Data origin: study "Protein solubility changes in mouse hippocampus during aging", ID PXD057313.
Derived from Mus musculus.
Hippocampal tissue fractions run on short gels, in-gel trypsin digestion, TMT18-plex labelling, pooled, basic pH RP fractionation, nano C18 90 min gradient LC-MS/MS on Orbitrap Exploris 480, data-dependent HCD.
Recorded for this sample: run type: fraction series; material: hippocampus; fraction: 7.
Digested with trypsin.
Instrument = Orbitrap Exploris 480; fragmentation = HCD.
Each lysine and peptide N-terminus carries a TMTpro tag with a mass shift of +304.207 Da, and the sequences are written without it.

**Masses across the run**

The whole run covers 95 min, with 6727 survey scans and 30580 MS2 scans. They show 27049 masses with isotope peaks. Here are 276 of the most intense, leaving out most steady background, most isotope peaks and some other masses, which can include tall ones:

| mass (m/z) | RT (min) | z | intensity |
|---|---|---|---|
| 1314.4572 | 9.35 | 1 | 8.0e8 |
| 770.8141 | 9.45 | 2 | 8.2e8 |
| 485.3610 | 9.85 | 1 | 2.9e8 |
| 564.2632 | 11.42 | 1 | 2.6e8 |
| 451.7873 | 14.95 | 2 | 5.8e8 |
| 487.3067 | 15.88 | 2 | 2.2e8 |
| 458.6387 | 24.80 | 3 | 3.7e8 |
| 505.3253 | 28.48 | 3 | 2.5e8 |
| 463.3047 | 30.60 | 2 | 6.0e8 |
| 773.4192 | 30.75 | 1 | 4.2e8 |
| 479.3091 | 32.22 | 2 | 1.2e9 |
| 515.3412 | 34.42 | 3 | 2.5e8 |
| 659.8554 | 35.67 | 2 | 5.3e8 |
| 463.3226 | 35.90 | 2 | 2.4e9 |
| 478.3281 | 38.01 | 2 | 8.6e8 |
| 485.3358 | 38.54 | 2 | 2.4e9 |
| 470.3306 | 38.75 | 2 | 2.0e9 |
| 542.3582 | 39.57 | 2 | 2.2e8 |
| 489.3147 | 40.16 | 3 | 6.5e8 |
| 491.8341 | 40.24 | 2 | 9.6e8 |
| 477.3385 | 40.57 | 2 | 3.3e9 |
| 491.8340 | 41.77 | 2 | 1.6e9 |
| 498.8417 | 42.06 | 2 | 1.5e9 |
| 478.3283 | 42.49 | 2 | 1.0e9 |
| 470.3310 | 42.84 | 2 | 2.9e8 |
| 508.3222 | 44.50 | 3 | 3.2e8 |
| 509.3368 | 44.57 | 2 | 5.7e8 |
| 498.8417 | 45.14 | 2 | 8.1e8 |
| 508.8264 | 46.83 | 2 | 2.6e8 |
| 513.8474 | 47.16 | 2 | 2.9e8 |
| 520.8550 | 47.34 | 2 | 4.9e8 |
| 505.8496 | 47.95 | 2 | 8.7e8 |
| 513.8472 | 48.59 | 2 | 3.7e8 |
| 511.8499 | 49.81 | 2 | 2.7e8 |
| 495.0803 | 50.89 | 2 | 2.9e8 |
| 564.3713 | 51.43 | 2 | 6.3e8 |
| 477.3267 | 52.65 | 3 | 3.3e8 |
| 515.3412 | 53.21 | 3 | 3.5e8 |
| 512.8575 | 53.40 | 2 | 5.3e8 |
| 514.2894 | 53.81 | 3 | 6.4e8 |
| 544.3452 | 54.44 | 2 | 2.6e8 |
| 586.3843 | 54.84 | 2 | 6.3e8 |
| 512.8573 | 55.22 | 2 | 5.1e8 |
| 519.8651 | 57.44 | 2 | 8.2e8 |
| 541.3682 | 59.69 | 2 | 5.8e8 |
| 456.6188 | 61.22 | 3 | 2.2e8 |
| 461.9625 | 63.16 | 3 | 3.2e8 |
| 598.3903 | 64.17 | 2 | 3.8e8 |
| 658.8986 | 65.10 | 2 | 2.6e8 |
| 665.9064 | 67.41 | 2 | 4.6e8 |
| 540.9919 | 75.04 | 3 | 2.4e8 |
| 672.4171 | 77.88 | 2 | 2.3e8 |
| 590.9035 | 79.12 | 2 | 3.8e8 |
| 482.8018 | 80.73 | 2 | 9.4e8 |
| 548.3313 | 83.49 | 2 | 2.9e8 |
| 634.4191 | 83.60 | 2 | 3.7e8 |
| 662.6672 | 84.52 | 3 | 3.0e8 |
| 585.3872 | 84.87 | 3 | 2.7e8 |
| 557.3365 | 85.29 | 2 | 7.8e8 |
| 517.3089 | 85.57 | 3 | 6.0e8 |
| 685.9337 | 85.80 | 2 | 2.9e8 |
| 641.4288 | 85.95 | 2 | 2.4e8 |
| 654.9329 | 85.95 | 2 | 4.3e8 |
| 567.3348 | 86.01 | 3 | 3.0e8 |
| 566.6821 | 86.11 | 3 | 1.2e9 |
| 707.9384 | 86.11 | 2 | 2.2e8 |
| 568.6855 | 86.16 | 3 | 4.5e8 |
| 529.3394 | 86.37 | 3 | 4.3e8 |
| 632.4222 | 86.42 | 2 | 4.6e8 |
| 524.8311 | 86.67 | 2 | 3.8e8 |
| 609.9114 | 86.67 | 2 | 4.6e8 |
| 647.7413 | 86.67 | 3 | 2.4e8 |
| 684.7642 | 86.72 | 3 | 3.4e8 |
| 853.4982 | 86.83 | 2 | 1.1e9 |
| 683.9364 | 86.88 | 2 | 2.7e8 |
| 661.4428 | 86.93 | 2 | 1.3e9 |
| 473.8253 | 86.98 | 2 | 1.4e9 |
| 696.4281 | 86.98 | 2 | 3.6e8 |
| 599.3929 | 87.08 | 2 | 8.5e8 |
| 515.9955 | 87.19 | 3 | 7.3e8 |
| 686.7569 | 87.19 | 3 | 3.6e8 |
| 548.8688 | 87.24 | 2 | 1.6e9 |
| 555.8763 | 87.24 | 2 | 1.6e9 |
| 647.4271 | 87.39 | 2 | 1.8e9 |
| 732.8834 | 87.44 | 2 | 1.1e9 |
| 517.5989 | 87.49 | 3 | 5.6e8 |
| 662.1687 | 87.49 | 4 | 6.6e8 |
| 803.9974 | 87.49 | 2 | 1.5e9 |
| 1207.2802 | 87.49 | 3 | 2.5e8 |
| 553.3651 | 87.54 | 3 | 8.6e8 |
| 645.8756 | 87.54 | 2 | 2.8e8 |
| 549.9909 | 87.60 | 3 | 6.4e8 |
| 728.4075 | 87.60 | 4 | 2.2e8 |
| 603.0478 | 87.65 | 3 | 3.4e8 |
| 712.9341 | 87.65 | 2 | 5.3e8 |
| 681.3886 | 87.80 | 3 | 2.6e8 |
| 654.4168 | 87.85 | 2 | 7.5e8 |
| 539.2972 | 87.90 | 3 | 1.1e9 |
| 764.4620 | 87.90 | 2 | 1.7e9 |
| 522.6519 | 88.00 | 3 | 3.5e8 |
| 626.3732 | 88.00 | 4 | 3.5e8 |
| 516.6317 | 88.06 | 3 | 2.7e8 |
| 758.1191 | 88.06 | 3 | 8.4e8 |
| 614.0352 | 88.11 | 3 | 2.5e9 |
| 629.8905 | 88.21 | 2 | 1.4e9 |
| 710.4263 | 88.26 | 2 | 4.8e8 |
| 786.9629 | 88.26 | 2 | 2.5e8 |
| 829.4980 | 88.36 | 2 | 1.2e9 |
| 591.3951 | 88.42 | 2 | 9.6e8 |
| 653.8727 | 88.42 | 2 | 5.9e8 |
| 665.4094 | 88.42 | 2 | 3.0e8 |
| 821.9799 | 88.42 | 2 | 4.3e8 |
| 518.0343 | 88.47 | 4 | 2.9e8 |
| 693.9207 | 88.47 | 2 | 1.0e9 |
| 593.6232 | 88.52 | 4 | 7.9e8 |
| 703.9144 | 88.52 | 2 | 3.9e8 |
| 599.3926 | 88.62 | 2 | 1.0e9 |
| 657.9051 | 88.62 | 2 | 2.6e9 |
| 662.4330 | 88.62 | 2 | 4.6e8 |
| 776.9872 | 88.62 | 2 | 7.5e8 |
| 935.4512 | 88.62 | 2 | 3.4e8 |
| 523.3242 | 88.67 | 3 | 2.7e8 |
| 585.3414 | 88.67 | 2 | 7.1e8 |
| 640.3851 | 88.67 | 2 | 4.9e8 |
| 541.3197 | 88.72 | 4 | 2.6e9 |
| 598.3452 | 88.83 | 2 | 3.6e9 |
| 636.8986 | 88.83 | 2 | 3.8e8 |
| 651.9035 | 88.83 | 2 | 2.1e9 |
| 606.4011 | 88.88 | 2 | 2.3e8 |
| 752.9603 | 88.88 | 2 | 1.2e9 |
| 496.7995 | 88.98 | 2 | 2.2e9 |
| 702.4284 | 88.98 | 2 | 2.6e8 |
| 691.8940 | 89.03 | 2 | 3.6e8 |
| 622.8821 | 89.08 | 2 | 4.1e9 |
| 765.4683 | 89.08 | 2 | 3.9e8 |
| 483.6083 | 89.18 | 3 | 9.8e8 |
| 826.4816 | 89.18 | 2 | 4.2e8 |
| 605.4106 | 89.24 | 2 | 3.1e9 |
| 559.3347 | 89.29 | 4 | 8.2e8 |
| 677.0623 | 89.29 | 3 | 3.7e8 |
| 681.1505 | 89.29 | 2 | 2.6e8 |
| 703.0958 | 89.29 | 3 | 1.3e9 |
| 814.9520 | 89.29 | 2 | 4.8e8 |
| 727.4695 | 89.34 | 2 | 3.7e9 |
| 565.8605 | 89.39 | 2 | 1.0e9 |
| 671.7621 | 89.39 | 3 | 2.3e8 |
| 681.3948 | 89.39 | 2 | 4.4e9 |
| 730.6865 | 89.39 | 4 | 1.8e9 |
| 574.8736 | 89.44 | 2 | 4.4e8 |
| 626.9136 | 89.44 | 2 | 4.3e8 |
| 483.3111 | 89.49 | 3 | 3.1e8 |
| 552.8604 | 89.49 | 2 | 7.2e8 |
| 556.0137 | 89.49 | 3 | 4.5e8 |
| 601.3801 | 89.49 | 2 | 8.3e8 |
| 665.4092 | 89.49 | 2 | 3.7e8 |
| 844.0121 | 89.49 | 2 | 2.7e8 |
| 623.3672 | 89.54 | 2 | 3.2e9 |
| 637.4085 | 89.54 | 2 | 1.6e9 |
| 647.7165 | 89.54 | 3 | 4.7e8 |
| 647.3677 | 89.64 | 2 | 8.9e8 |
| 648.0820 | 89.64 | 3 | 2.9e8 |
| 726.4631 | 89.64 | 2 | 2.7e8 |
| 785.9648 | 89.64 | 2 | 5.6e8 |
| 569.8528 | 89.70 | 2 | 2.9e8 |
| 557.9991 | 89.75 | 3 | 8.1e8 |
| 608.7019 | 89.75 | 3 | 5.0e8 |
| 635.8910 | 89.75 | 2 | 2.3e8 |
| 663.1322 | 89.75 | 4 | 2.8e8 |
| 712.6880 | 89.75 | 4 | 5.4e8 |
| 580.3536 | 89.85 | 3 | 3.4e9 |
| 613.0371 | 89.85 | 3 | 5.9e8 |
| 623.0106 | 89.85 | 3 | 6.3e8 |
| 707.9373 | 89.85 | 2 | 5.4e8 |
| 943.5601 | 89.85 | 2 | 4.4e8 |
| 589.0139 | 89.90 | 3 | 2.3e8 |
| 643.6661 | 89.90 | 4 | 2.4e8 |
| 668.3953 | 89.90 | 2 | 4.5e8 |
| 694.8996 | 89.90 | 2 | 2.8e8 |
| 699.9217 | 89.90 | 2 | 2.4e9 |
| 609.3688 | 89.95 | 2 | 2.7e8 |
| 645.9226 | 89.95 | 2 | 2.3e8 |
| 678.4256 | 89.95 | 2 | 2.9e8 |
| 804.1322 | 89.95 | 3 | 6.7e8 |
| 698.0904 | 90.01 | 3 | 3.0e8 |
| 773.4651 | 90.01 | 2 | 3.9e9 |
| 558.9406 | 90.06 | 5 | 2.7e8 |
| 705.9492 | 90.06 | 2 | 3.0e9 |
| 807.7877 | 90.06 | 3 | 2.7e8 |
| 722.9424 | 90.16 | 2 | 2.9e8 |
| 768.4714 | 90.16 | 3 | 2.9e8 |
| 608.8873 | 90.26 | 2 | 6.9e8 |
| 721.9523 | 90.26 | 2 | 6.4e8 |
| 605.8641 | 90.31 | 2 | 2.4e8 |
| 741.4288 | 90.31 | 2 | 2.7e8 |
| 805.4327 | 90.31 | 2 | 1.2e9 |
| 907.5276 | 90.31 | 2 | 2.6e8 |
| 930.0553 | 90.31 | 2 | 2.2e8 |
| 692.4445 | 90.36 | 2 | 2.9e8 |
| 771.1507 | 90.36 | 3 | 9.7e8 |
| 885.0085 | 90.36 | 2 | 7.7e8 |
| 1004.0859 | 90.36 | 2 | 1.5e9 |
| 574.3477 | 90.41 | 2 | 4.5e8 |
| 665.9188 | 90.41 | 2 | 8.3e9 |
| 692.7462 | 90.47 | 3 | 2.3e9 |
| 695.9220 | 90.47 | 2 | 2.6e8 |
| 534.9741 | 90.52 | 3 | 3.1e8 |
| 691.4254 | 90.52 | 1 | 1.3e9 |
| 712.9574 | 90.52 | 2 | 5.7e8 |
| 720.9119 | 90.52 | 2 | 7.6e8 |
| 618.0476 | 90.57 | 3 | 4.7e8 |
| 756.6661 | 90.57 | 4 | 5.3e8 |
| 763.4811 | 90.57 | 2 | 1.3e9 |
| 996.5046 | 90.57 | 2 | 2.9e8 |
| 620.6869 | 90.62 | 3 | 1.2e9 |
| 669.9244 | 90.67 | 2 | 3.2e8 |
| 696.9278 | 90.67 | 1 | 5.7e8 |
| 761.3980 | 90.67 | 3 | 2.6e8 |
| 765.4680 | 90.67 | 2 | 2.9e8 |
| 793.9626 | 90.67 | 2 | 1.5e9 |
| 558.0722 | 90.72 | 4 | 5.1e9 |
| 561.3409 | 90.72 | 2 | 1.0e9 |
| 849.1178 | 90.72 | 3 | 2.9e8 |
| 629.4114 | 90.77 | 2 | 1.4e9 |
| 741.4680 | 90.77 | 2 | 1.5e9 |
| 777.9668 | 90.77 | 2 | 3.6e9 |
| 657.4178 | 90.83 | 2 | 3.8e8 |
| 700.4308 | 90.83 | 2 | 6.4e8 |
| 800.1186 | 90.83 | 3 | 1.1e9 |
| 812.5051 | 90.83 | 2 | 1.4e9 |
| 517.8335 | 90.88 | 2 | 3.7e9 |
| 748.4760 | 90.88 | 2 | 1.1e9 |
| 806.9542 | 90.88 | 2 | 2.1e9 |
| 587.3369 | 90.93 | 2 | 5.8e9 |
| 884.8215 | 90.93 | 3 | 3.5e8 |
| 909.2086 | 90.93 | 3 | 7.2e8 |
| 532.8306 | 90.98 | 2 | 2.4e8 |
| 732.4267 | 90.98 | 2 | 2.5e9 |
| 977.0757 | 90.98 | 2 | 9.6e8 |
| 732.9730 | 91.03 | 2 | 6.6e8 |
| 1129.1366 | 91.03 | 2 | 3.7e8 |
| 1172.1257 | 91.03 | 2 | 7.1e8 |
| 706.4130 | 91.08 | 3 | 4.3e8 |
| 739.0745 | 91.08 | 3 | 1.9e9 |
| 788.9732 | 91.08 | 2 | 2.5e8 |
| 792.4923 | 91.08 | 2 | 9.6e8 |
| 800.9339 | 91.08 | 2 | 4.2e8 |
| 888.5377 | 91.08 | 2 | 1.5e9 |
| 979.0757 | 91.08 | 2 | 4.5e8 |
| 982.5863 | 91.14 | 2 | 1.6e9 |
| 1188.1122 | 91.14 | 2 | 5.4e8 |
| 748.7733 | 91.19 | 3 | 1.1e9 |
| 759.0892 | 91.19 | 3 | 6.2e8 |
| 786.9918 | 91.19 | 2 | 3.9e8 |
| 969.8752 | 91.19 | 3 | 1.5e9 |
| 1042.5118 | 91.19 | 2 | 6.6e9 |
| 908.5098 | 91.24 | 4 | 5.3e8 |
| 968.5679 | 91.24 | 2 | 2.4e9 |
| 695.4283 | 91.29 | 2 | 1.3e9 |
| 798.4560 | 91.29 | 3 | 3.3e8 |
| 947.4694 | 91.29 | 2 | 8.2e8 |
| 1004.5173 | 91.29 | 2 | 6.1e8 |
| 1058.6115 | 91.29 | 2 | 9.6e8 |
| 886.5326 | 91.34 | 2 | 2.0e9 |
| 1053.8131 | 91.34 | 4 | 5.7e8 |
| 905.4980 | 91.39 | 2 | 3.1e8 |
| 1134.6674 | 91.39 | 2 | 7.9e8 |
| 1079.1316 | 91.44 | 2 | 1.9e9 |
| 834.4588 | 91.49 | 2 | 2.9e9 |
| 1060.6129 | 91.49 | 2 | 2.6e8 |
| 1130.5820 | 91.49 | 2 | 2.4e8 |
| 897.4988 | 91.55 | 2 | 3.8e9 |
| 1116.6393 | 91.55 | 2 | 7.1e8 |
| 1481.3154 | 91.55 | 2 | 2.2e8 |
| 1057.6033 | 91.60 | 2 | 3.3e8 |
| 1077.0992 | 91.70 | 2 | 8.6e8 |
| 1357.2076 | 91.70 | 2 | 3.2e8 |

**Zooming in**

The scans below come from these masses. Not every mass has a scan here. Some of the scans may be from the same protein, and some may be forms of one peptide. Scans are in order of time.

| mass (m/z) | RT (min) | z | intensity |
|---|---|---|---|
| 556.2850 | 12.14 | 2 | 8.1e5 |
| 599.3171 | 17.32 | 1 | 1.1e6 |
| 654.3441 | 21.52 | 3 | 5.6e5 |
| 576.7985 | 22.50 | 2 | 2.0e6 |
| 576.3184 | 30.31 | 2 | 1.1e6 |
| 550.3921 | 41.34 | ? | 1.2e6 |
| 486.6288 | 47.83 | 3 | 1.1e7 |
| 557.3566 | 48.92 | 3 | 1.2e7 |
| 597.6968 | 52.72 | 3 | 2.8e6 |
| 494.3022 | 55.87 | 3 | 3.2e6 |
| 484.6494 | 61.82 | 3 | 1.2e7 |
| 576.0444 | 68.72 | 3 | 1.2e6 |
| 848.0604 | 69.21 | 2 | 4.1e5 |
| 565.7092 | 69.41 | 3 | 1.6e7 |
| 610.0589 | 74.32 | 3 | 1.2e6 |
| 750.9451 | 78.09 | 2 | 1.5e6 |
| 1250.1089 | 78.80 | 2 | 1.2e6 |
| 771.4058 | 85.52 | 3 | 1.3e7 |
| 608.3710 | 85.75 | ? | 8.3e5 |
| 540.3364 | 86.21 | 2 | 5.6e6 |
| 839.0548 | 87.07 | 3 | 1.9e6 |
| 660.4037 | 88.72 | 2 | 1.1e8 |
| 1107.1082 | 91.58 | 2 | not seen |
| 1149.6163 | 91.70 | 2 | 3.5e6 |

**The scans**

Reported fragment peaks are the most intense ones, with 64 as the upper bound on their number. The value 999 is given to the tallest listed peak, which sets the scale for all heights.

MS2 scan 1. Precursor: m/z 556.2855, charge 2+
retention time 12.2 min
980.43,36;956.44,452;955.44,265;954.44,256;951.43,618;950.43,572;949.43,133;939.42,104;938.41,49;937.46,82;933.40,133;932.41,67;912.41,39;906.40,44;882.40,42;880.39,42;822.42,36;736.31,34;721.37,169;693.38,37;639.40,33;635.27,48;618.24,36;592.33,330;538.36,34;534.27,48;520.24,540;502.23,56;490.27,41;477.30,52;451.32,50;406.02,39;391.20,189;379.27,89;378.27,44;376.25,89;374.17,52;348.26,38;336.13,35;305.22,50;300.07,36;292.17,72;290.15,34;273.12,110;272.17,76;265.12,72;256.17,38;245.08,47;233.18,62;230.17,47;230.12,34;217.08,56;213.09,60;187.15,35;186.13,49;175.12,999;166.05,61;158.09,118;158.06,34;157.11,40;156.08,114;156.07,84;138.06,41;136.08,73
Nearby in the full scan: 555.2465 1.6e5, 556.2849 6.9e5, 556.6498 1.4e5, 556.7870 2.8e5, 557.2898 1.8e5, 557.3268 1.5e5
Best match: ATDETDR (0.99)
From: Microtubule-actin cross-linking factor 1, isoforms 1/2/3/4 (Macf1, Q9QXZ0) (or a close relative)
Fragment matches: y(1)-18 157.11, y(1)-17 158.09, y(1) 175.12, int TD 217.08, int DE 245.08, y(2)-17 273.12, y(2) 290.15, tag ion 305.22, a(1) 348.26, y(3)-17 374.17, b(1) 376.25, y(3) 391.20, b(2) 477.30, y(4)-18 502.23, y(4) 520.24, b(3) 592.33, y(5)-17 618.24, y(5) 635.27, a(4) 693.38, b(4) 721.37, y(6) 736.31, b(5) 822.42, b(6) 937.46

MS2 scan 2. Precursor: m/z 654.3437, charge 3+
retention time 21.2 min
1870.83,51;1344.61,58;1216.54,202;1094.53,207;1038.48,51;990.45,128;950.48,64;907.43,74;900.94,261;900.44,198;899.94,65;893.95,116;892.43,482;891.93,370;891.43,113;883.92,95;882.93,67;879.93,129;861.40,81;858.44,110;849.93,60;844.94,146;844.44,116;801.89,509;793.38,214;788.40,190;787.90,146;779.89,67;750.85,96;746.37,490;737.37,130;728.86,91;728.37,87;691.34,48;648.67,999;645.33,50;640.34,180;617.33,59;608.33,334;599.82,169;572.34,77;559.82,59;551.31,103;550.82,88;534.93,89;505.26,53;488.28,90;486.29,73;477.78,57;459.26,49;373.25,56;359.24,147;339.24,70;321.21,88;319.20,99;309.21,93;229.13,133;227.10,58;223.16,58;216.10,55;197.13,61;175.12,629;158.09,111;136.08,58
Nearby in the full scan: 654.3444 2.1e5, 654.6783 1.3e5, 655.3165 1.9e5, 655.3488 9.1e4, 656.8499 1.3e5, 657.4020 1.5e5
Best match: RRQPEEDEEELAR (0.99)
From: AP-3 complex subunit delta-1 (Ap3d1, O54774)
Fragment matches: y(1)-17 158.09, y(1) 175.12, int PE 227.10, y(2)-17 229.13, b(2)^2 309.21, y(3) 359.24, b(3)^2 373.25, b(5)-17^2 477.78, b(5)^2 486.29, y(4) 488.28, b(6)^2 550.82, b(6)^2+i 551.31, b(7)-17^2 599.82, b(7)^2 608.33, y(5) 617.33, p-17^3 648.67, y(6)-18 728.37, b(9)-17^2 728.86, b(9)^2 737.37, y(6) 746.37, y(12)^2 750.85, b(10)-17^2 793.38, b(10)^2 801.89, b(11)-17^2 849.93, b(11)^2 858.44, y(7) 861.40, b(12)^2 893.95, y(8) 990.45, y(10) 1216.54, y(11) 1344.61

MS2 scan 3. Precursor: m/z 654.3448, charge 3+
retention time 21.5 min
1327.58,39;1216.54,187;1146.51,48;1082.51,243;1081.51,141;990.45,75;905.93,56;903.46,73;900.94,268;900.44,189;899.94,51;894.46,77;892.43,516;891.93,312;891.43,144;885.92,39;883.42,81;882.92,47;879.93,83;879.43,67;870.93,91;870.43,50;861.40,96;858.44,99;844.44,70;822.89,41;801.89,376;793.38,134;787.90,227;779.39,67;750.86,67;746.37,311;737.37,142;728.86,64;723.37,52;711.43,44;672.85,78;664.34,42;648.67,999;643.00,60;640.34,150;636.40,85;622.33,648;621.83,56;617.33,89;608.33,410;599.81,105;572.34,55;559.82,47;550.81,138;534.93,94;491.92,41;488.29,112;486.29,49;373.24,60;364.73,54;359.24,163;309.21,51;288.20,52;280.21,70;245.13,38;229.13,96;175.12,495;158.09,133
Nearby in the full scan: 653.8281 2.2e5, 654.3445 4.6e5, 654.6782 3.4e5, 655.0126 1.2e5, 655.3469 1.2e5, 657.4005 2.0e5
The same precursor as scan 2 and at about the same time. Recurring here: that scan's y(3), y(4), y(5), y(6), y(7), y(8), y(10) and y(12)^2.
Best match: RRQPEEDEEELAR (0.99)
From: AP-3 complex subunit delta-1 (Ap3d1, O54774)
Fragment matches: y(1)-17 158.09, y(1) 175.12, y(2)-17 229.13, b(2)^2 309.21, y(3) 359.24, b(3)-17^2 364.73, b(3)^2 373.24, b(5)^2 486.29, y(4) 488.29, b(6)^2 550.81, b(7)-17^2 599.81, b(7)^2 608.33, y(5) 617.33, p-17^3 648.67, b(8)-17^2 664.34, b(8)^2 672.85, b(9)-17^2 728.86, b(9)^2 737.37, y(6) 746.37, y(12)^2 750.86, b(10)-17^2 793.38, b(10)^2 801.89, b(11)^2 858.44, y(7) 861.40, y(8) 990.45, y(10) 1216.54, y(11)-17 1327.58

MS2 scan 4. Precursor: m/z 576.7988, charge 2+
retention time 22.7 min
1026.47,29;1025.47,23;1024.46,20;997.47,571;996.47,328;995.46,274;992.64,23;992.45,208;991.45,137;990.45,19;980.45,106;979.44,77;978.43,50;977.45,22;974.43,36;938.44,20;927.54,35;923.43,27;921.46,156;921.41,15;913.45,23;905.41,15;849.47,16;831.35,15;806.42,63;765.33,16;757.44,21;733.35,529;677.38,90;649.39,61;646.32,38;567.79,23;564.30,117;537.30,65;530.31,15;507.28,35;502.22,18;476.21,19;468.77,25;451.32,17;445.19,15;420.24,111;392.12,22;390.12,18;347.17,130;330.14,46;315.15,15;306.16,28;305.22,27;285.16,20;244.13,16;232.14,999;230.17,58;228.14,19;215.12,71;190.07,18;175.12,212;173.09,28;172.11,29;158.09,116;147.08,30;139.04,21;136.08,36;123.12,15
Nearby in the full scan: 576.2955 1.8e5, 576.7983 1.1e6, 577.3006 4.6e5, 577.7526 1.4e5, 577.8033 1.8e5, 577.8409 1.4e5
Best match: DSGLEDGR (0.99)
From: Sodium-driven chloride bicarbonate exchanger (Slc4a10, Q5DTL9)
Fragment matches: y(1)-17 158.09, y(1) 175.12, y(2)-17 215.12, y(2) 232.14, tag ion 305.22, y(6)-17^2 315.15, y(3)-17 330.14, y(3) 347.17, b(1) 420.24, y(4) 476.21, b(2) 507.28, b(3) 564.30, p-18^2 567.79, y(6) 646.32, a(4) 649.39, b(4) 677.38, y(7) 733.35, b(5) 806.42, b(6) 921.46

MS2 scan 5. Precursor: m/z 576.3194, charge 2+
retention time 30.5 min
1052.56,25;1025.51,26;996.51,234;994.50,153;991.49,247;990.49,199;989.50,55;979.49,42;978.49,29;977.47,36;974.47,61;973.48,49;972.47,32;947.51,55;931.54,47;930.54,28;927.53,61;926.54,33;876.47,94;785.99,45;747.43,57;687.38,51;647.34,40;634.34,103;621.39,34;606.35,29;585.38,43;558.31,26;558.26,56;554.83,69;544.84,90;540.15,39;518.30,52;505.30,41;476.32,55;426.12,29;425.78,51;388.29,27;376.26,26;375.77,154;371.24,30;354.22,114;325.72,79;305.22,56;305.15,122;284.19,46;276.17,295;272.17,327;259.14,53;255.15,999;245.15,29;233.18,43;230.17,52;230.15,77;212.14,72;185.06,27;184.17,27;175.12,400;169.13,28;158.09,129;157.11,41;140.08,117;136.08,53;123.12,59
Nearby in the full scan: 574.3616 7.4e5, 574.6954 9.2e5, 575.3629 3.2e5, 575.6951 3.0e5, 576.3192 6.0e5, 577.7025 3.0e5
Best match: AEEIETR (0.99)
From: a variant or close relative of Spectrin beta chain (Sptbn4, Q8VIE5)
Fragment matches: y(1)-18 157.11, y(1)-17 158.09, y(1) 175.12, y(2)-17 259.14, y(2) 276.17, tag ion 305.22, b(1) 376.26, b(2) 505.30, y(4) 518.30, a(3) 606.35, b(3) 634.34, y(5) 647.34, b(4) 747.43, b(5) 876.47

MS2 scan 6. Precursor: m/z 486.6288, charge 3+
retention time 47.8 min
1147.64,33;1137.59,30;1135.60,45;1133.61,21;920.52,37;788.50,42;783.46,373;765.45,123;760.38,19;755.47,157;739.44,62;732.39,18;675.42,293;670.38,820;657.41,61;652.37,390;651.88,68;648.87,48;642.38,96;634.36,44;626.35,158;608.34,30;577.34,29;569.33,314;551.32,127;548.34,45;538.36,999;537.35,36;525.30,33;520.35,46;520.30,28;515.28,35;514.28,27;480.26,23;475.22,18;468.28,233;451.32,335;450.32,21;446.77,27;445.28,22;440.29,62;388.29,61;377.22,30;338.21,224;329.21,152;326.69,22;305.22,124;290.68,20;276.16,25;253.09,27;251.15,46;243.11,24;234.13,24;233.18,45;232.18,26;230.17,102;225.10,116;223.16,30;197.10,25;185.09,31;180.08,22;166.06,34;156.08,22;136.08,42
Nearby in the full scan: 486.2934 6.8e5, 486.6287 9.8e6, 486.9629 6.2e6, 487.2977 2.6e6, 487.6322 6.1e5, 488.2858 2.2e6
Best match: YTTLHSK (0.99)
From: Microtubule-actin cross-linking factor 1, isoforms 1/2/3/4 (Macf1, Q9QXZ0)
Fragment matches: Imm-Y 136.08, int HS-28 197.10, int LH-28 223.16, int HS 225.10, int LH 251.15, tag ion 305.22, y(3)-18^2 329.21, y(3)^2 338.21, a(1) 440.29, y(5)^2 445.28, y(1) 451.32, b(1) 468.28, y(2)-18 520.35, y(2) 538.36, b(2)-18 551.32, b(2) 569.33, a(3) 642.38, b(3)-18 652.37, y(3)-18 657.41, b(3) 670.38, y(3) 675.42, a(4) 755.47, b(4)-18 765.45, b(4) 783.46, y(4) 788.50, b(5) 920.52

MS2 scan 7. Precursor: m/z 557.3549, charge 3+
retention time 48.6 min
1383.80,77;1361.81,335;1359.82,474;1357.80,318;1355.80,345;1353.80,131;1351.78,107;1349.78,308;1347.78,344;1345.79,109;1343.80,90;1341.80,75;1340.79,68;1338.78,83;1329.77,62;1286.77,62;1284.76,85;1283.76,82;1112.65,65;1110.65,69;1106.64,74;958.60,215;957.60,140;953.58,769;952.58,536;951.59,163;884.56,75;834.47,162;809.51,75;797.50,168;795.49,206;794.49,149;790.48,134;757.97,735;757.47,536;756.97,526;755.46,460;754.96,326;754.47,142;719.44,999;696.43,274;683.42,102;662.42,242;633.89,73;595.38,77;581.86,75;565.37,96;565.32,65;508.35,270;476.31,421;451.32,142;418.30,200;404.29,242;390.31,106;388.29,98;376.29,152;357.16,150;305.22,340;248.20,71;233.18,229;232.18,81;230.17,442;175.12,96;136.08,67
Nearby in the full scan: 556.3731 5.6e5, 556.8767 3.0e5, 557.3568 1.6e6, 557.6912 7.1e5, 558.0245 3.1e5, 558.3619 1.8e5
Best match: VKDGPGGK (0.99)
From: Sterol carrier protein 2 (Scp2, P32020)
Fragment matches: tag ion 305.22, a(1) 376.29, b(1) 404.29, y(1) 451.32, b(3)^2 476.31, y(2) 508.35, y(3) 565.37, b(6)^2 581.86, y(7)^2 633.89, y(4) 662.42, y(5) 719.44, y(6) 834.47

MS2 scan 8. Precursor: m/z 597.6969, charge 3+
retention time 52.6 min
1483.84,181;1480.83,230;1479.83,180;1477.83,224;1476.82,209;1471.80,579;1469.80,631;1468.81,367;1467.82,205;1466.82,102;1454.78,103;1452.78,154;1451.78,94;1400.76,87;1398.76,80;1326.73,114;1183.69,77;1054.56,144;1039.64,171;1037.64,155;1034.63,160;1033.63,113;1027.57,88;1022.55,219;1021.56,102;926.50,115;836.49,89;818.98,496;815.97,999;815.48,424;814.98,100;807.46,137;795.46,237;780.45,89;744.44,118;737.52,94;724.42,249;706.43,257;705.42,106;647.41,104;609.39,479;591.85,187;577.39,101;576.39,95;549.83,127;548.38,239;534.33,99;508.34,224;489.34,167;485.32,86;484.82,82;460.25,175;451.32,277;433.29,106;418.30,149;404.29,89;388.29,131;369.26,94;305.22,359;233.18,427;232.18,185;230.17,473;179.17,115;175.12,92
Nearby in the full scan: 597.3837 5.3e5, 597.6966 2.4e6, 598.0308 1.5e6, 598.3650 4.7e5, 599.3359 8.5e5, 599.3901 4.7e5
Best match: KQMADTGK (0.99)
From: Heterogeneous nuclear ribonucleoprotein U (Hnrnpu, Q8VEK3)
Fragment matches: tag ion 305.22, b(1)^2 369.26, b(2)^2 433.29, y(1) 451.32, y(2) 508.34, b(4)^2 534.33, b(5)^2 591.85, y(3) 609.39, y(4) 724.42, b(1) 737.52, y(5) 795.46, y(6) 926.50, y(7) 1054.56

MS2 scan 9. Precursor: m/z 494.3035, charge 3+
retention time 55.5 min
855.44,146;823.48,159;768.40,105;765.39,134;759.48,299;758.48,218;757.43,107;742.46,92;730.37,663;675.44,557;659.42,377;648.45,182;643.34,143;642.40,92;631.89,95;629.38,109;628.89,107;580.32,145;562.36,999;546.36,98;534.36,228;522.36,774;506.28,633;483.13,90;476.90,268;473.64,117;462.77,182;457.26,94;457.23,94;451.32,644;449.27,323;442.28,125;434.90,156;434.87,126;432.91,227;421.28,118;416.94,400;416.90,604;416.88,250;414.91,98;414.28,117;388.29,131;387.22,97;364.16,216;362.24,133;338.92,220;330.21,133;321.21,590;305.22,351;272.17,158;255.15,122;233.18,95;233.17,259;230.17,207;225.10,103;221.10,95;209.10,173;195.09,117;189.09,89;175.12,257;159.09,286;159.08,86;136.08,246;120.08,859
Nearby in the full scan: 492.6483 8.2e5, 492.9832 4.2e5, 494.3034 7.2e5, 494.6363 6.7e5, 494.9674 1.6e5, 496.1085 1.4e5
Best match: GSLIM(ox)HAK (0.99)
From: Protein-tyrosine kinase 2-beta (Ptk2b, Q9QVP9)
Fragment matches: tag ion 305.22, y(3)^2 330.21, b(1) 362.24, a(2) 421.28, b(2) 449.27, y(1) 451.32, y(2) 522.36, a(3) 534.36, b(3) 562.36, y(3)-17 642.40, y(3) 659.42, b(4) 675.44, y(4)-64 742.46, b(5)-64 758.48

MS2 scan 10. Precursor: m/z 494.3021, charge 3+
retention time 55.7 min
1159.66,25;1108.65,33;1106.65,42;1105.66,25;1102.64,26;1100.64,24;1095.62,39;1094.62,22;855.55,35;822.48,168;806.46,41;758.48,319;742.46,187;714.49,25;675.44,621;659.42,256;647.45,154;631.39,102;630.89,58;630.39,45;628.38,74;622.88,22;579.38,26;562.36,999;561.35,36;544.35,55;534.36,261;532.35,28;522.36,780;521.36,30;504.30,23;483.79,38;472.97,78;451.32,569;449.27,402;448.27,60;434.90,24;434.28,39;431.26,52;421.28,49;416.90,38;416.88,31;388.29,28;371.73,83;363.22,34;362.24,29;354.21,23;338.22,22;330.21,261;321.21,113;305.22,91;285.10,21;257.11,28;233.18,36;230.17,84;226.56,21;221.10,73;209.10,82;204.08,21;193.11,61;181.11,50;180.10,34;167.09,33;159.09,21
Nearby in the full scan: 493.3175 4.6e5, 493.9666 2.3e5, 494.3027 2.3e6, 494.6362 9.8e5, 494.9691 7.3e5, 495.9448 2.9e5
The same precursor as scan 9 and at about the same time. The peaks in common include scan 9's b(1), b(2), b(3), b(4), y(1), y(2), y(3) and y(3)^2.
Best match: GSLIM(ox)HAK (0.99)
From: Protein-tyrosine kinase 2-beta (Ptk2b, Q9QVP9)
Fragment matches: int HA-28 181.11, int HA 209.10, int M(ox)H-28 257.11, int M(ox)H 285.10, tag ion 305.22, y(3)^2 330.21, b(1) 362.24, a(2) 421.28, b(2)-18 431.26, b(2) 449.27, y(1) 451.32, p-64^3 472.97, y(2) 522.36, a(3) 534.36, b(3)-18 544.35, b(3) 562.36, a(4) 647.45, y(3) 659.42, b(4) 675.44, y(4)-64 742.46, b(5)-64 758.48, y(4) 806.46, b(5) 822.48, y(5)-64 855.55, y(7)-17 1102.64

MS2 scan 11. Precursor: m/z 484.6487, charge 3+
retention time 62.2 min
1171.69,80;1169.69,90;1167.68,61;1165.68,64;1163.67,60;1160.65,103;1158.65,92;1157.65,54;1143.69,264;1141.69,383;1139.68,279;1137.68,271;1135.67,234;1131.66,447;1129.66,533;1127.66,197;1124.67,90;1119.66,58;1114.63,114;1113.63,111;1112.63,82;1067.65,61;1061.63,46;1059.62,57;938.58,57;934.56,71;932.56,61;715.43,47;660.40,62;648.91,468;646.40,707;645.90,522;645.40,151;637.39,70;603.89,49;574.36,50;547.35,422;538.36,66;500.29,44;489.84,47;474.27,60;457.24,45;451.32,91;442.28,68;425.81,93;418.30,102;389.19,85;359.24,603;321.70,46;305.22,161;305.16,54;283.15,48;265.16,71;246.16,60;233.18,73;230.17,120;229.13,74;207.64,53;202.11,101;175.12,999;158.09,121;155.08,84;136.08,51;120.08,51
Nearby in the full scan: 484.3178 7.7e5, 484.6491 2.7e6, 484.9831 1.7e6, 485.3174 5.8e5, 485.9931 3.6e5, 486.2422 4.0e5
Best match: LKQDIAR (0.99)
From: Microtubule-actin cross-linking factor 1, isoforms 1/2/3/4 (Macf1, Q9QXZ0)
Fragment matches: y(1)-17 158.09, y(1) 175.12, y(2)-17 229.13, y(2) 246.16, tag ion 305.22, y(3) 359.24, b(1) 418.30, b(2)^2 425.81, y(4)-17 457.24, y(4) 474.27, b(3)^2 489.84, b(4)^2 547.35, b(5)^2 603.89

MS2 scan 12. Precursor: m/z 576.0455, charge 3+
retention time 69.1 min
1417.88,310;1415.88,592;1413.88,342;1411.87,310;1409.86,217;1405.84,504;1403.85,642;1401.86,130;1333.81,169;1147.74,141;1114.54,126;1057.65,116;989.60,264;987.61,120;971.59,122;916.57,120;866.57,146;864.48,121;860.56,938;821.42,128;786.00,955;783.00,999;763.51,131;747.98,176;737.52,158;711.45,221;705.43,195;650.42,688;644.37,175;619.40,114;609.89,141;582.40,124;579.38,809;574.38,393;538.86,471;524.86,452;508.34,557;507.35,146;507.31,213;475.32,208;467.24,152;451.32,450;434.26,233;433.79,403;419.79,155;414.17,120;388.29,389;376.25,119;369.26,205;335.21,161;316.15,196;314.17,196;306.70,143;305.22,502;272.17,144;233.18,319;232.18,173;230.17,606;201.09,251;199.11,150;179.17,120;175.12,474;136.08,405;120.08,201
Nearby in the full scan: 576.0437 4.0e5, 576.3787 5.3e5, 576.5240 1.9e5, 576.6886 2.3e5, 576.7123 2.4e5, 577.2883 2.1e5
Best match: KEPLAAGK (0.99)
From: Microtubule-associated protein 1B (Map1b, P14873)
Fragment matches: tag ion 305.22, b(1)^2 369.26, b(2)^2 433.79, y(1) 451.32, y(2) 508.34, b(4)^2 538.86, b(5)^2 574.38, y(3) 579.38, b(6)^2 609.89, y(4) 650.42, b(1) 737.52, y(5) 763.51, y(6) 860.56, b(2) 866.57, y(7)-18 971.59, y(7) 989.60, b(5) 1147.74

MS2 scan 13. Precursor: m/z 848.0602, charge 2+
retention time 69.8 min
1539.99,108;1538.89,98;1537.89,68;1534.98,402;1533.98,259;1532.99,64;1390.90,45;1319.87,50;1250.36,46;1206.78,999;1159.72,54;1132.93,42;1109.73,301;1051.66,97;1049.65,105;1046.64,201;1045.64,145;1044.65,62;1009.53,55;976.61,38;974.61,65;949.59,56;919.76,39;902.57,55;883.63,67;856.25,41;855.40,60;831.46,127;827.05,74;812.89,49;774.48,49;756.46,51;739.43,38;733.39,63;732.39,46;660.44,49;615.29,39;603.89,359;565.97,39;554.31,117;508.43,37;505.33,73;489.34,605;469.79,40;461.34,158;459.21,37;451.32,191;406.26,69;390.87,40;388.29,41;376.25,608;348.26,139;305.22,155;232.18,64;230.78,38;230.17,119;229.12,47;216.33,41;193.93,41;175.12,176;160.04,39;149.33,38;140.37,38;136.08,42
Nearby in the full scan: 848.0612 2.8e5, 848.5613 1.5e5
Best match: ALPPEKK (0.90)
From: Heterogeneous nuclear ribonucleoprotein U (Hnrnpu, Q8VEK3) (or a close relative)
Fragment matches: tag ion 305.22, a(1) 348.26, b(1) 376.25, y(1) 451.32, a(2) 461.34, b(2) 489.34, y(5)^2 603.89, y(6)^2 660.44, int PPEK 756.46, y(2) 883.63, y(4) 1109.73, y(5) 1206.78, y(6) 1319.87

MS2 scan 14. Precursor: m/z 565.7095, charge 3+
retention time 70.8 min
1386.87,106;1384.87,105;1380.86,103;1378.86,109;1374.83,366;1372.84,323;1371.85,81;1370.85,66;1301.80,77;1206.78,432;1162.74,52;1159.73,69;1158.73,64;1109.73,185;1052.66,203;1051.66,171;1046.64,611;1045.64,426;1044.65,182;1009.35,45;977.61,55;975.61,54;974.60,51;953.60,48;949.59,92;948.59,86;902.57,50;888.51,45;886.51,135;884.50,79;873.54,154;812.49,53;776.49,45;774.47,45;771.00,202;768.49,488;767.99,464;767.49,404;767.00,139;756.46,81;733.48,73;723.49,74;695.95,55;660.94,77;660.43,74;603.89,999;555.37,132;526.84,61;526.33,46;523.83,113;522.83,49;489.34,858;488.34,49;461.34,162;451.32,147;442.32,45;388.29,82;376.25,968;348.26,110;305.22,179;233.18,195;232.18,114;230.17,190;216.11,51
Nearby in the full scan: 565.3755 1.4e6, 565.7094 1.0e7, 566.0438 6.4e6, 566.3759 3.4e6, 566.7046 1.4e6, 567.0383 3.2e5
Same neutral mass as scan 13, in a different charge state. Recurring here: that scan's b(1), b(2), y(1), y(4), y(5), y(5)^2 and y(6)^2.
Best match: ALPPEKK (0.99)
From: Heterogeneous nuclear ribonucleoprotein U (Hnrnpu, Q8VEK3) (or a close relative)
Fragment matches: tag ion 305.22, a(1) 348.26, b(1) 376.25, y(2)^2 442.32, y(1) 451.32, a(2) 461.34, b(2) 489.34, y(4)^2 555.37, y(5)^2 603.89, y(6)^2 660.43, y(6)^2+i 660.94, int PPEK 756.46, b(5) 812.49, y(4) 1109.73, y(5) 1206.78

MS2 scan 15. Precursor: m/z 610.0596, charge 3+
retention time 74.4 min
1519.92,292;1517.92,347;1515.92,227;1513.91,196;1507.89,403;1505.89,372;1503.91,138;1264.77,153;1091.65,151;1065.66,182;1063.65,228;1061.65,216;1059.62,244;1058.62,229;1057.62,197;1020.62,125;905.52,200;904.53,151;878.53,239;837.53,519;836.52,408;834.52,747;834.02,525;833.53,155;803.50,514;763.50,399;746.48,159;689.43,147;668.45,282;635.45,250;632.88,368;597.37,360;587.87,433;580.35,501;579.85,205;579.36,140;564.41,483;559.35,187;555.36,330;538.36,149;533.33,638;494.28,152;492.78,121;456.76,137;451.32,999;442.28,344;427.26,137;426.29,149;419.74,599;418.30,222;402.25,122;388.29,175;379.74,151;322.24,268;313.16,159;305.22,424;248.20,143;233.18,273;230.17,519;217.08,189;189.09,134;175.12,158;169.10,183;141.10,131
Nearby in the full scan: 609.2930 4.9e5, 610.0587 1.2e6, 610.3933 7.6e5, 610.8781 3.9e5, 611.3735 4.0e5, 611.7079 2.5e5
Best match: KNVDQAIK (0.99)
From: Microtubule-actin cross-linking factor 1, isoforms 1/2/3/4 (Macf1, Q9QXZ0)
Fragment matches: tag ion 305.22, b(2)^2 426.29, y(1) 451.32, b(4)^2 533.33, y(2) 564.41, b(5)^2 597.37, b(6)^2 632.88, y(3) 635.45, b(7)^2 689.43, y(4)-17 746.48, y(4) 763.50, y(5) 878.53, b(4) 1065.66, y(7) 1091.65, b(6) 1264.77

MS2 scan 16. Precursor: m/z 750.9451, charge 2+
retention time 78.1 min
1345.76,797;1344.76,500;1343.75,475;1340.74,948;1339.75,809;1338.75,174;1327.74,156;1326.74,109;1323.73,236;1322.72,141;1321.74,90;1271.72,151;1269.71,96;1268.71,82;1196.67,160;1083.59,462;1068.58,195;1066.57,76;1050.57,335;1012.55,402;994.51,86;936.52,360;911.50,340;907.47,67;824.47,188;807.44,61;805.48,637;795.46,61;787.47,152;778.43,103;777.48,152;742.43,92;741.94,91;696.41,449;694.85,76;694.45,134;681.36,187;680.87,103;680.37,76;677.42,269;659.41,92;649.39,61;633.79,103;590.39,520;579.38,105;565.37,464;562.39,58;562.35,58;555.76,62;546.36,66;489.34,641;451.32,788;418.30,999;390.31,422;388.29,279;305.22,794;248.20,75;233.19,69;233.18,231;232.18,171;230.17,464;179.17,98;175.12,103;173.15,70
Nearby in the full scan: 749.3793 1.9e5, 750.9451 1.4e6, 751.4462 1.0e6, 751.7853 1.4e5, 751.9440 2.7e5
Best match: LATSQMNK (0.99)
From: Autophagy-related protein 2 homolog B (Atg2b, Q80XK6)
Fragment matches: tag ion 305.22, a(1) 390.31, b(1) 418.30, y(1) 451.32, b(2) 489.34, a(3) 562.39, y(2) 565.37, b(3) 590.39, b(4)-18 659.41, b(4) 677.42, y(3) 696.41, p-18^2 741.94, p-17^2 742.43, a(5) 777.48, b(5)-18 787.47, b(5) 805.48, y(4)-17 807.44, y(4) 824.47, y(5) 911.50, b(6) 936.52, y(6) 1012.55, b(7) 1050.57, y(7)-17 1066.57, y(7) 1083.59

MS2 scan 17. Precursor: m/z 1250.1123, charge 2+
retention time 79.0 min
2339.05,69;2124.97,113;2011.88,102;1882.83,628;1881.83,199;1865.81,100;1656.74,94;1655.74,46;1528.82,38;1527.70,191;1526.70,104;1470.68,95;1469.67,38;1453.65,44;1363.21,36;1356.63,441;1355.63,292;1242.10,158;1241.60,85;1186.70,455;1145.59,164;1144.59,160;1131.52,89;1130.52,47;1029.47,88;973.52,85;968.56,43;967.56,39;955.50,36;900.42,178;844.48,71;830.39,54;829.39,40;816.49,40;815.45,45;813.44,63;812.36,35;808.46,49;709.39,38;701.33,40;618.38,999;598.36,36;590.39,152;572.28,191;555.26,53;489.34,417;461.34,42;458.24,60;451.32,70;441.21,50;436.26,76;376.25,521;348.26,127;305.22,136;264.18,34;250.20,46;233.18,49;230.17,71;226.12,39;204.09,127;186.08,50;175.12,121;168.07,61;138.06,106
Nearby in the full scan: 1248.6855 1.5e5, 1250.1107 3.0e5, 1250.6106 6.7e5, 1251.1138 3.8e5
Best match: ALEPEEGNPQTEAQENGPER (0.99)
From: 17S U2 SnRNP complex component HTATSF1 (Htatsf1, Q8BGC0)
Fragment matches: y(1) 175.12, int PQ 226.12, tag ion 305.22, a(1) 348.26, b(1) 376.25, y(4)-17 441.21, y(4) 458.24, a(2) 461.34, b(2) 489.34, y(5)-17 555.26, y(5) 572.28, a(3) 590.39, b(3) 618.38, y(6) 701.33, y(7)-17 812.36, a(5) 816.49, y(7) 829.39, b(5) 844.48, y(8) 900.42, b(6) 973.52, y(9) 1029.47, y(10) 1130.52, b(8) 1144.59, b(8)+i 1145.59, p-17^2 1241.60, p-17^2+i 1242.10, y(12) 1355.63, y(12)+i 1356.63, y(13) 1469.67, y(14) 1526.70, y(14)+i 1527.70, y(15) 1655.74, y(17) 1881.83

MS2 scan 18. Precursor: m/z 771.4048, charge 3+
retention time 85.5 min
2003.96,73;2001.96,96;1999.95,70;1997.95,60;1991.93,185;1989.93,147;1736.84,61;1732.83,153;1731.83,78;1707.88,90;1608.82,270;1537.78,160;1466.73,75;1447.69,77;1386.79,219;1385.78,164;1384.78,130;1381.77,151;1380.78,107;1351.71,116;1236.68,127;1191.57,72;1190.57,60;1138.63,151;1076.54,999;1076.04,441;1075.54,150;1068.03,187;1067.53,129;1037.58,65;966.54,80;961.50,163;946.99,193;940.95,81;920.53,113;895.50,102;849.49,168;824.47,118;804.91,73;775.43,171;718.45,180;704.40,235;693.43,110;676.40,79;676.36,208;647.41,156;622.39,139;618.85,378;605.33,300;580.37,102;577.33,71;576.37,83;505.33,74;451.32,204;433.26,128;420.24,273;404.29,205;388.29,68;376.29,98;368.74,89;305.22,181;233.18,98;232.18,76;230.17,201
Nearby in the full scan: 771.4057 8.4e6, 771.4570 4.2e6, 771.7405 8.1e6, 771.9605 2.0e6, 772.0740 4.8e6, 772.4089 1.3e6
Best match: DGQVAADDLEEEREK (0.99)
From: Microtubule-associated protein 9 (Map9, Q3TRR0)
Fragment matches: tag ion 305.22, y(3)^2 368.74, b(1) 420.24, y(4)^2 433.26, y(1) 451.32, a(3) 577.33, y(2) 580.37, b(3) 605.33, y(7)^2 618.85, y(8)^2 676.36, a(4) 676.40, b(4) 704.40, b(5) 775.43, y(11)^2 804.91, y(14)^2 946.99, b(7) 961.50, y(7) 1236.68, y(8) 1351.71, b(11) 1447.69, y(9) 1466.73, y(10) 1537.78, y(11) 1608.82, y(12) 1707.88, b(13) 1732.83

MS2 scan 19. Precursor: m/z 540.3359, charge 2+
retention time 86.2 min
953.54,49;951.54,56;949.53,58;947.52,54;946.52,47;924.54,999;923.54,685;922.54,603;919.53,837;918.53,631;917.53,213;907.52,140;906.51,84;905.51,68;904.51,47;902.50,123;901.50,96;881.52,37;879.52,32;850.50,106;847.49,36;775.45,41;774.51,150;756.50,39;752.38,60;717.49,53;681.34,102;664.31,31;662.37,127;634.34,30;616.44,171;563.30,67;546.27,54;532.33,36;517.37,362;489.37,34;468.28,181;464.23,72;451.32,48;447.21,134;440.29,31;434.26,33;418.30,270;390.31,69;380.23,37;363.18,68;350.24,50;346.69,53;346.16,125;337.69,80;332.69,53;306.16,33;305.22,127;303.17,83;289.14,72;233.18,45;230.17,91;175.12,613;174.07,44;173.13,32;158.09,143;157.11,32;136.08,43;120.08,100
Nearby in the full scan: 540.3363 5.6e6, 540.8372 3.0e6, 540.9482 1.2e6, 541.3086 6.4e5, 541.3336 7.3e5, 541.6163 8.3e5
Best match: LVVTGMR (0.99)
From: Protein zyg-11 homolog B (Zyg11b, Q3UFS0)
Fragment matches: y(1)-18 157.11, y(1)-17 158.09, y(1) 175.12, y(2)-17 289.14, tag ion 305.22, y(2) 306.16, y(3)-17 346.16, y(3) 363.18, a(1) 390.31, b(1) 418.30, y(4)-17 447.21, y(4) 464.23, a(2) 489.37, b(2) 517.37, y(5)-17 546.27, y(5) 563.30, b(3) 616.44, y(6) 662.37, b(4) 717.49, b(5)-18 756.50, b(5) 774.51

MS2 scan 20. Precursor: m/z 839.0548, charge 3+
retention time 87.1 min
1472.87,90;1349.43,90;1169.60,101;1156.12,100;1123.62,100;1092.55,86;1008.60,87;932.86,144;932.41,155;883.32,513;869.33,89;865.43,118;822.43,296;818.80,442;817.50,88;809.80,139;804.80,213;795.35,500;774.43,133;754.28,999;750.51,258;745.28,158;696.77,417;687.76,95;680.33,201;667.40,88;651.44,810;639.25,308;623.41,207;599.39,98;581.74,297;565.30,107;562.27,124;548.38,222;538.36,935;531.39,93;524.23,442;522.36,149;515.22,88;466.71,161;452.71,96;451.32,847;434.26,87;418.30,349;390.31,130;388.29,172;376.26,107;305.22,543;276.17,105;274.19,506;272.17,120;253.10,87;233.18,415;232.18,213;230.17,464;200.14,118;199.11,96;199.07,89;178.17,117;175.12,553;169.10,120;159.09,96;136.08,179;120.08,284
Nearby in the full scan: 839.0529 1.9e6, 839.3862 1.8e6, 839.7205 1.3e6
Best match: MEDDHDDDDDEEVISK (0.99)
From: General transcription factor 3C polypeptide 1 (Gtf3c1, Q8K284)
Fragment matches: int DH 253.10, tag ion 305.22, y(1) 451.32, b(5)^2 466.71, b(6)-18^2 515.22, b(6)^2 524.23, y(2) 538.36, b(2) 565.30, b(7)^2 581.74, b(8)^2 639.25, y(3) 651.44, b(3) 680.33, b(9)-18^2 687.76, b(9)^2 696.77, b(10)-18^2 745.28, y(4) 750.51, b(10)^2 754.28, b(4) 795.35, b(11)-18^2 809.80, b(11)^2 818.80, b(12)^2 883.32, b(5) 932.41, b(13)^2 932.86, y(6) 1008.60, y(7) 1123.62

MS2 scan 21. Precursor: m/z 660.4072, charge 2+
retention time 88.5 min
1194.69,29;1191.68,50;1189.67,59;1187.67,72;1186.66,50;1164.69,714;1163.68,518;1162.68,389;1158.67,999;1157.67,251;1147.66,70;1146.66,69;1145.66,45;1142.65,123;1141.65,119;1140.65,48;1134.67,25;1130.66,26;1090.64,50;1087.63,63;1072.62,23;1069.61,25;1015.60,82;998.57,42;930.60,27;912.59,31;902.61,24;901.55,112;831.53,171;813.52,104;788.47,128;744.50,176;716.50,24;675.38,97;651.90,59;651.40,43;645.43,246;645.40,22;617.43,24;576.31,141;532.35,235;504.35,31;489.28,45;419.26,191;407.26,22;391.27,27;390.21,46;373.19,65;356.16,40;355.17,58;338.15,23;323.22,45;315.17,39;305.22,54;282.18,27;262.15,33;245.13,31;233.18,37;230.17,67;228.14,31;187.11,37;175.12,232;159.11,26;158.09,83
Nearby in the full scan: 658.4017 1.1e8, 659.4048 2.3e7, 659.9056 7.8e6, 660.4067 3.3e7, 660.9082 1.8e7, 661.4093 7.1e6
Best match: NLLVSVQSR (0.99)
From: Microtubule-actin cross-linking factor 1, isoforms 1/2/3/4 (Macf1, Q9QXZ0)
Fragment matches: y(1)-17 158.09, y(1) 175.12, y(2)-17 245.13, y(2) 262.15, tag ion 305.22, int SVQ 315.17, y(3)-17 373.19, y(3) 390.21, a(1) 391.27, b(1) 419.26, y(4) 489.28, a(2) 504.35, b(2) 532.35, y(5) 576.31, a(3) 617.43, b(3) 645.43, p-18^2 651.40, p-17^2 651.90, y(6) 675.38, a(4) 716.50, b(4) 744.50, y(7) 788.47, b(5)-18 813.52, b(5) 831.53, y(8) 901.55, a(6) 902.61, b(6)-18 912.59, b(6) 930.60

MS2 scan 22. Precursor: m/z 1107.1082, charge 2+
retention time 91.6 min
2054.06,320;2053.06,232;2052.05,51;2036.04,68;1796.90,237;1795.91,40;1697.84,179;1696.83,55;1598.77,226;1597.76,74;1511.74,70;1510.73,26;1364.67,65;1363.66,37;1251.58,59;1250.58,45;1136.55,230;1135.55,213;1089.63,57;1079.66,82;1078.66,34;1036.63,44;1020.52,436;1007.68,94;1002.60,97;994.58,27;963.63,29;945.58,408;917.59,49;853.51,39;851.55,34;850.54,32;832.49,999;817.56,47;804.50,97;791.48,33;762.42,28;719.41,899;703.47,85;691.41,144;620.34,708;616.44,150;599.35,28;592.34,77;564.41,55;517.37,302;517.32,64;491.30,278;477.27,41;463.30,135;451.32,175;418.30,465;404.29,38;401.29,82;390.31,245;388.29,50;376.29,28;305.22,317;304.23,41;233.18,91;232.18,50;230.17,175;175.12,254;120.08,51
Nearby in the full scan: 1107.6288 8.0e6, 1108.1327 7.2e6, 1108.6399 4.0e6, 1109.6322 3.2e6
Best match: IVVSFLDDGSNMTELIR (0.90)
From: RNA-binding protein 45 (Rbm45, Q8BHN5)
Fragment matches: Imm-F 120.08, y(1) 175.12, tag ion 305.22, a(1) 390.31, y(3) 401.29, b(1) 418.30, b(2) 517.37, b(3) 616.44, b(4) 703.47, y(6) 762.42, b(5) 850.54, b(5)+i 851.55, b(6) 963.63, y(9) 1020.52, b(7) 1078.66, y(10) 1135.55, y(10)+i 1136.55, y(11) 1250.58, y(11)+i 1251.58, y(12) 1363.66, y(13) 1510.73, y(14) 1597.76, y(15) 1696.83, y(16) 1795.91

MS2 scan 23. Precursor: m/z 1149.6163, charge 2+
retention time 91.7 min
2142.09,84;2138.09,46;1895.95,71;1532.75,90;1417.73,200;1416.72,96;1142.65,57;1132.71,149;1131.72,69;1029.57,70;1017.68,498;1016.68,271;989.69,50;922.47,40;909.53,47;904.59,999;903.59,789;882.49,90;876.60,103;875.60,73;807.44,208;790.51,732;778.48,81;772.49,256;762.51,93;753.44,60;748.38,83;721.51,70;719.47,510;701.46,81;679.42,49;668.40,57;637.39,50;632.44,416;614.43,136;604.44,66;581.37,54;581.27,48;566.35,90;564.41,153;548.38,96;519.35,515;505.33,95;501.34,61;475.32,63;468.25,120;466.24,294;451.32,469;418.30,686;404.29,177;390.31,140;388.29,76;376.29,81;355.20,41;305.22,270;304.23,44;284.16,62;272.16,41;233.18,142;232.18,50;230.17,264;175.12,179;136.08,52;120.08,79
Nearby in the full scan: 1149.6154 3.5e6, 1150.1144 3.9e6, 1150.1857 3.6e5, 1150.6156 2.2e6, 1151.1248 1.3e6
Best match: VTYVDFLAYDILDQYR (0.90)
From: Glutathione S-transferase Mu 1 (Gstm1, P10649) (or a close relative)
Fragment matches: Imm-F 120.08, Imm-Y 136.08, y(1) 175.12, tag ion 305.22, a(1) 376.29, b(1) 404.29, y(3) 466.24, b(2) 505.33, y(4) 581.27, b(3) 668.40, y(6) 807.44, b(5) 882.49, y(7) 922.47, b(6) 1029.57, b(7) 1142.65, y(11) 1416.72

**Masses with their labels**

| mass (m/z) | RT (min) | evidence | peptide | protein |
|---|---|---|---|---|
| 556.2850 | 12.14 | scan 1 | ATDETDR | Macf1 (or a close relative) |
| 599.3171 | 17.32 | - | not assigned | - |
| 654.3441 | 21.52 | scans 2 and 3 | RRQPEEDEEELAR | Ap3d1 |
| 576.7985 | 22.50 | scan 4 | DSGLEDGR | Slc4a10 |
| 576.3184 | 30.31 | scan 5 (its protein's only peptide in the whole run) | AEEIETR | a variant or close relative of Sptbn4 (rests on one peptide) |
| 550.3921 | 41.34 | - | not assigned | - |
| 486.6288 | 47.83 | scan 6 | YTTLHSK | Macf1 |
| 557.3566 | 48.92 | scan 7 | VKDGPGGK | Scp2 |
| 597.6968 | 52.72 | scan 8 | KQMADTGK | Hnrnpu |
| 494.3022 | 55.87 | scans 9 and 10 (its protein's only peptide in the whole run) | GSLIM(ox)HAK | Ptk2b (rests on one peptide) |
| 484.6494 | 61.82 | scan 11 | LKQDIAR | Macf1 |
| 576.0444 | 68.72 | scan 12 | KEPLAAGK | Map1b |
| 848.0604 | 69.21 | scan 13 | ALPPEKK | Hnrnpu (or a close relative) |
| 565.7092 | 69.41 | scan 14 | ALPPEKK | Hnrnpu (or a close relative) |
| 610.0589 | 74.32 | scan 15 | KNVDQAIK | Macf1 |
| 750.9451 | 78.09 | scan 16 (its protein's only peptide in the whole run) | LATSQMNK | Atg2b (rests on one peptide) |
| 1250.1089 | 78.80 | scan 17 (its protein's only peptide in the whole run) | ALEPEEGNPQTEAQENGPER | Htatsf1 (rests on one peptide) |
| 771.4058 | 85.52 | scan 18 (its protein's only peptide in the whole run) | DGQVAADDLEEEREK | Map9 (rests on one peptide) |
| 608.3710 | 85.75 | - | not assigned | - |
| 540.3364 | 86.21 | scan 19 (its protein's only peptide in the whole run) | LVVTGMR | Zyg11b (rests on one peptide) |
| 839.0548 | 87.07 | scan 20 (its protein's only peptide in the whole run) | MEDDHDDDDDEEVISK | Gtf3c1 (rests on one peptide) |
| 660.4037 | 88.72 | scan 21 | NLLVSVQSR | Macf1 |
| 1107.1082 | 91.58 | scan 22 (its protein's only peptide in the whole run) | IVVSFLDDGSNMTELIR | Rbm45 (rests on one peptide) |
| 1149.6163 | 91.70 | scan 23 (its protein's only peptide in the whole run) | VTYVDFLAYDILDQYR | Gstm1 (or a close relative) (rests on one peptide) |

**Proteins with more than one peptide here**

- Scans 1, 6, 11, 15 and 21: 5 peptides of Microtubule-actin cross-linking factor 1, isoforms 1/2/3/4 (Macf1, Q9QXZ0). These scans cover residues 3942-3948, 4120-4126, 5467-5474, 6140-6146 and 6479-6487 of its 7354 residues. 1 of the peptides could also come from a close relative.
- Scans 8, 13 and 14: 2 peptides of Heterogeneous nuclear ribonucleoprotein U (Hnrnpu, Q8VEK3). These scans cover residues 520-527 and 652-658 of its 800 residues. 1 of the peptides could also come from a close relative.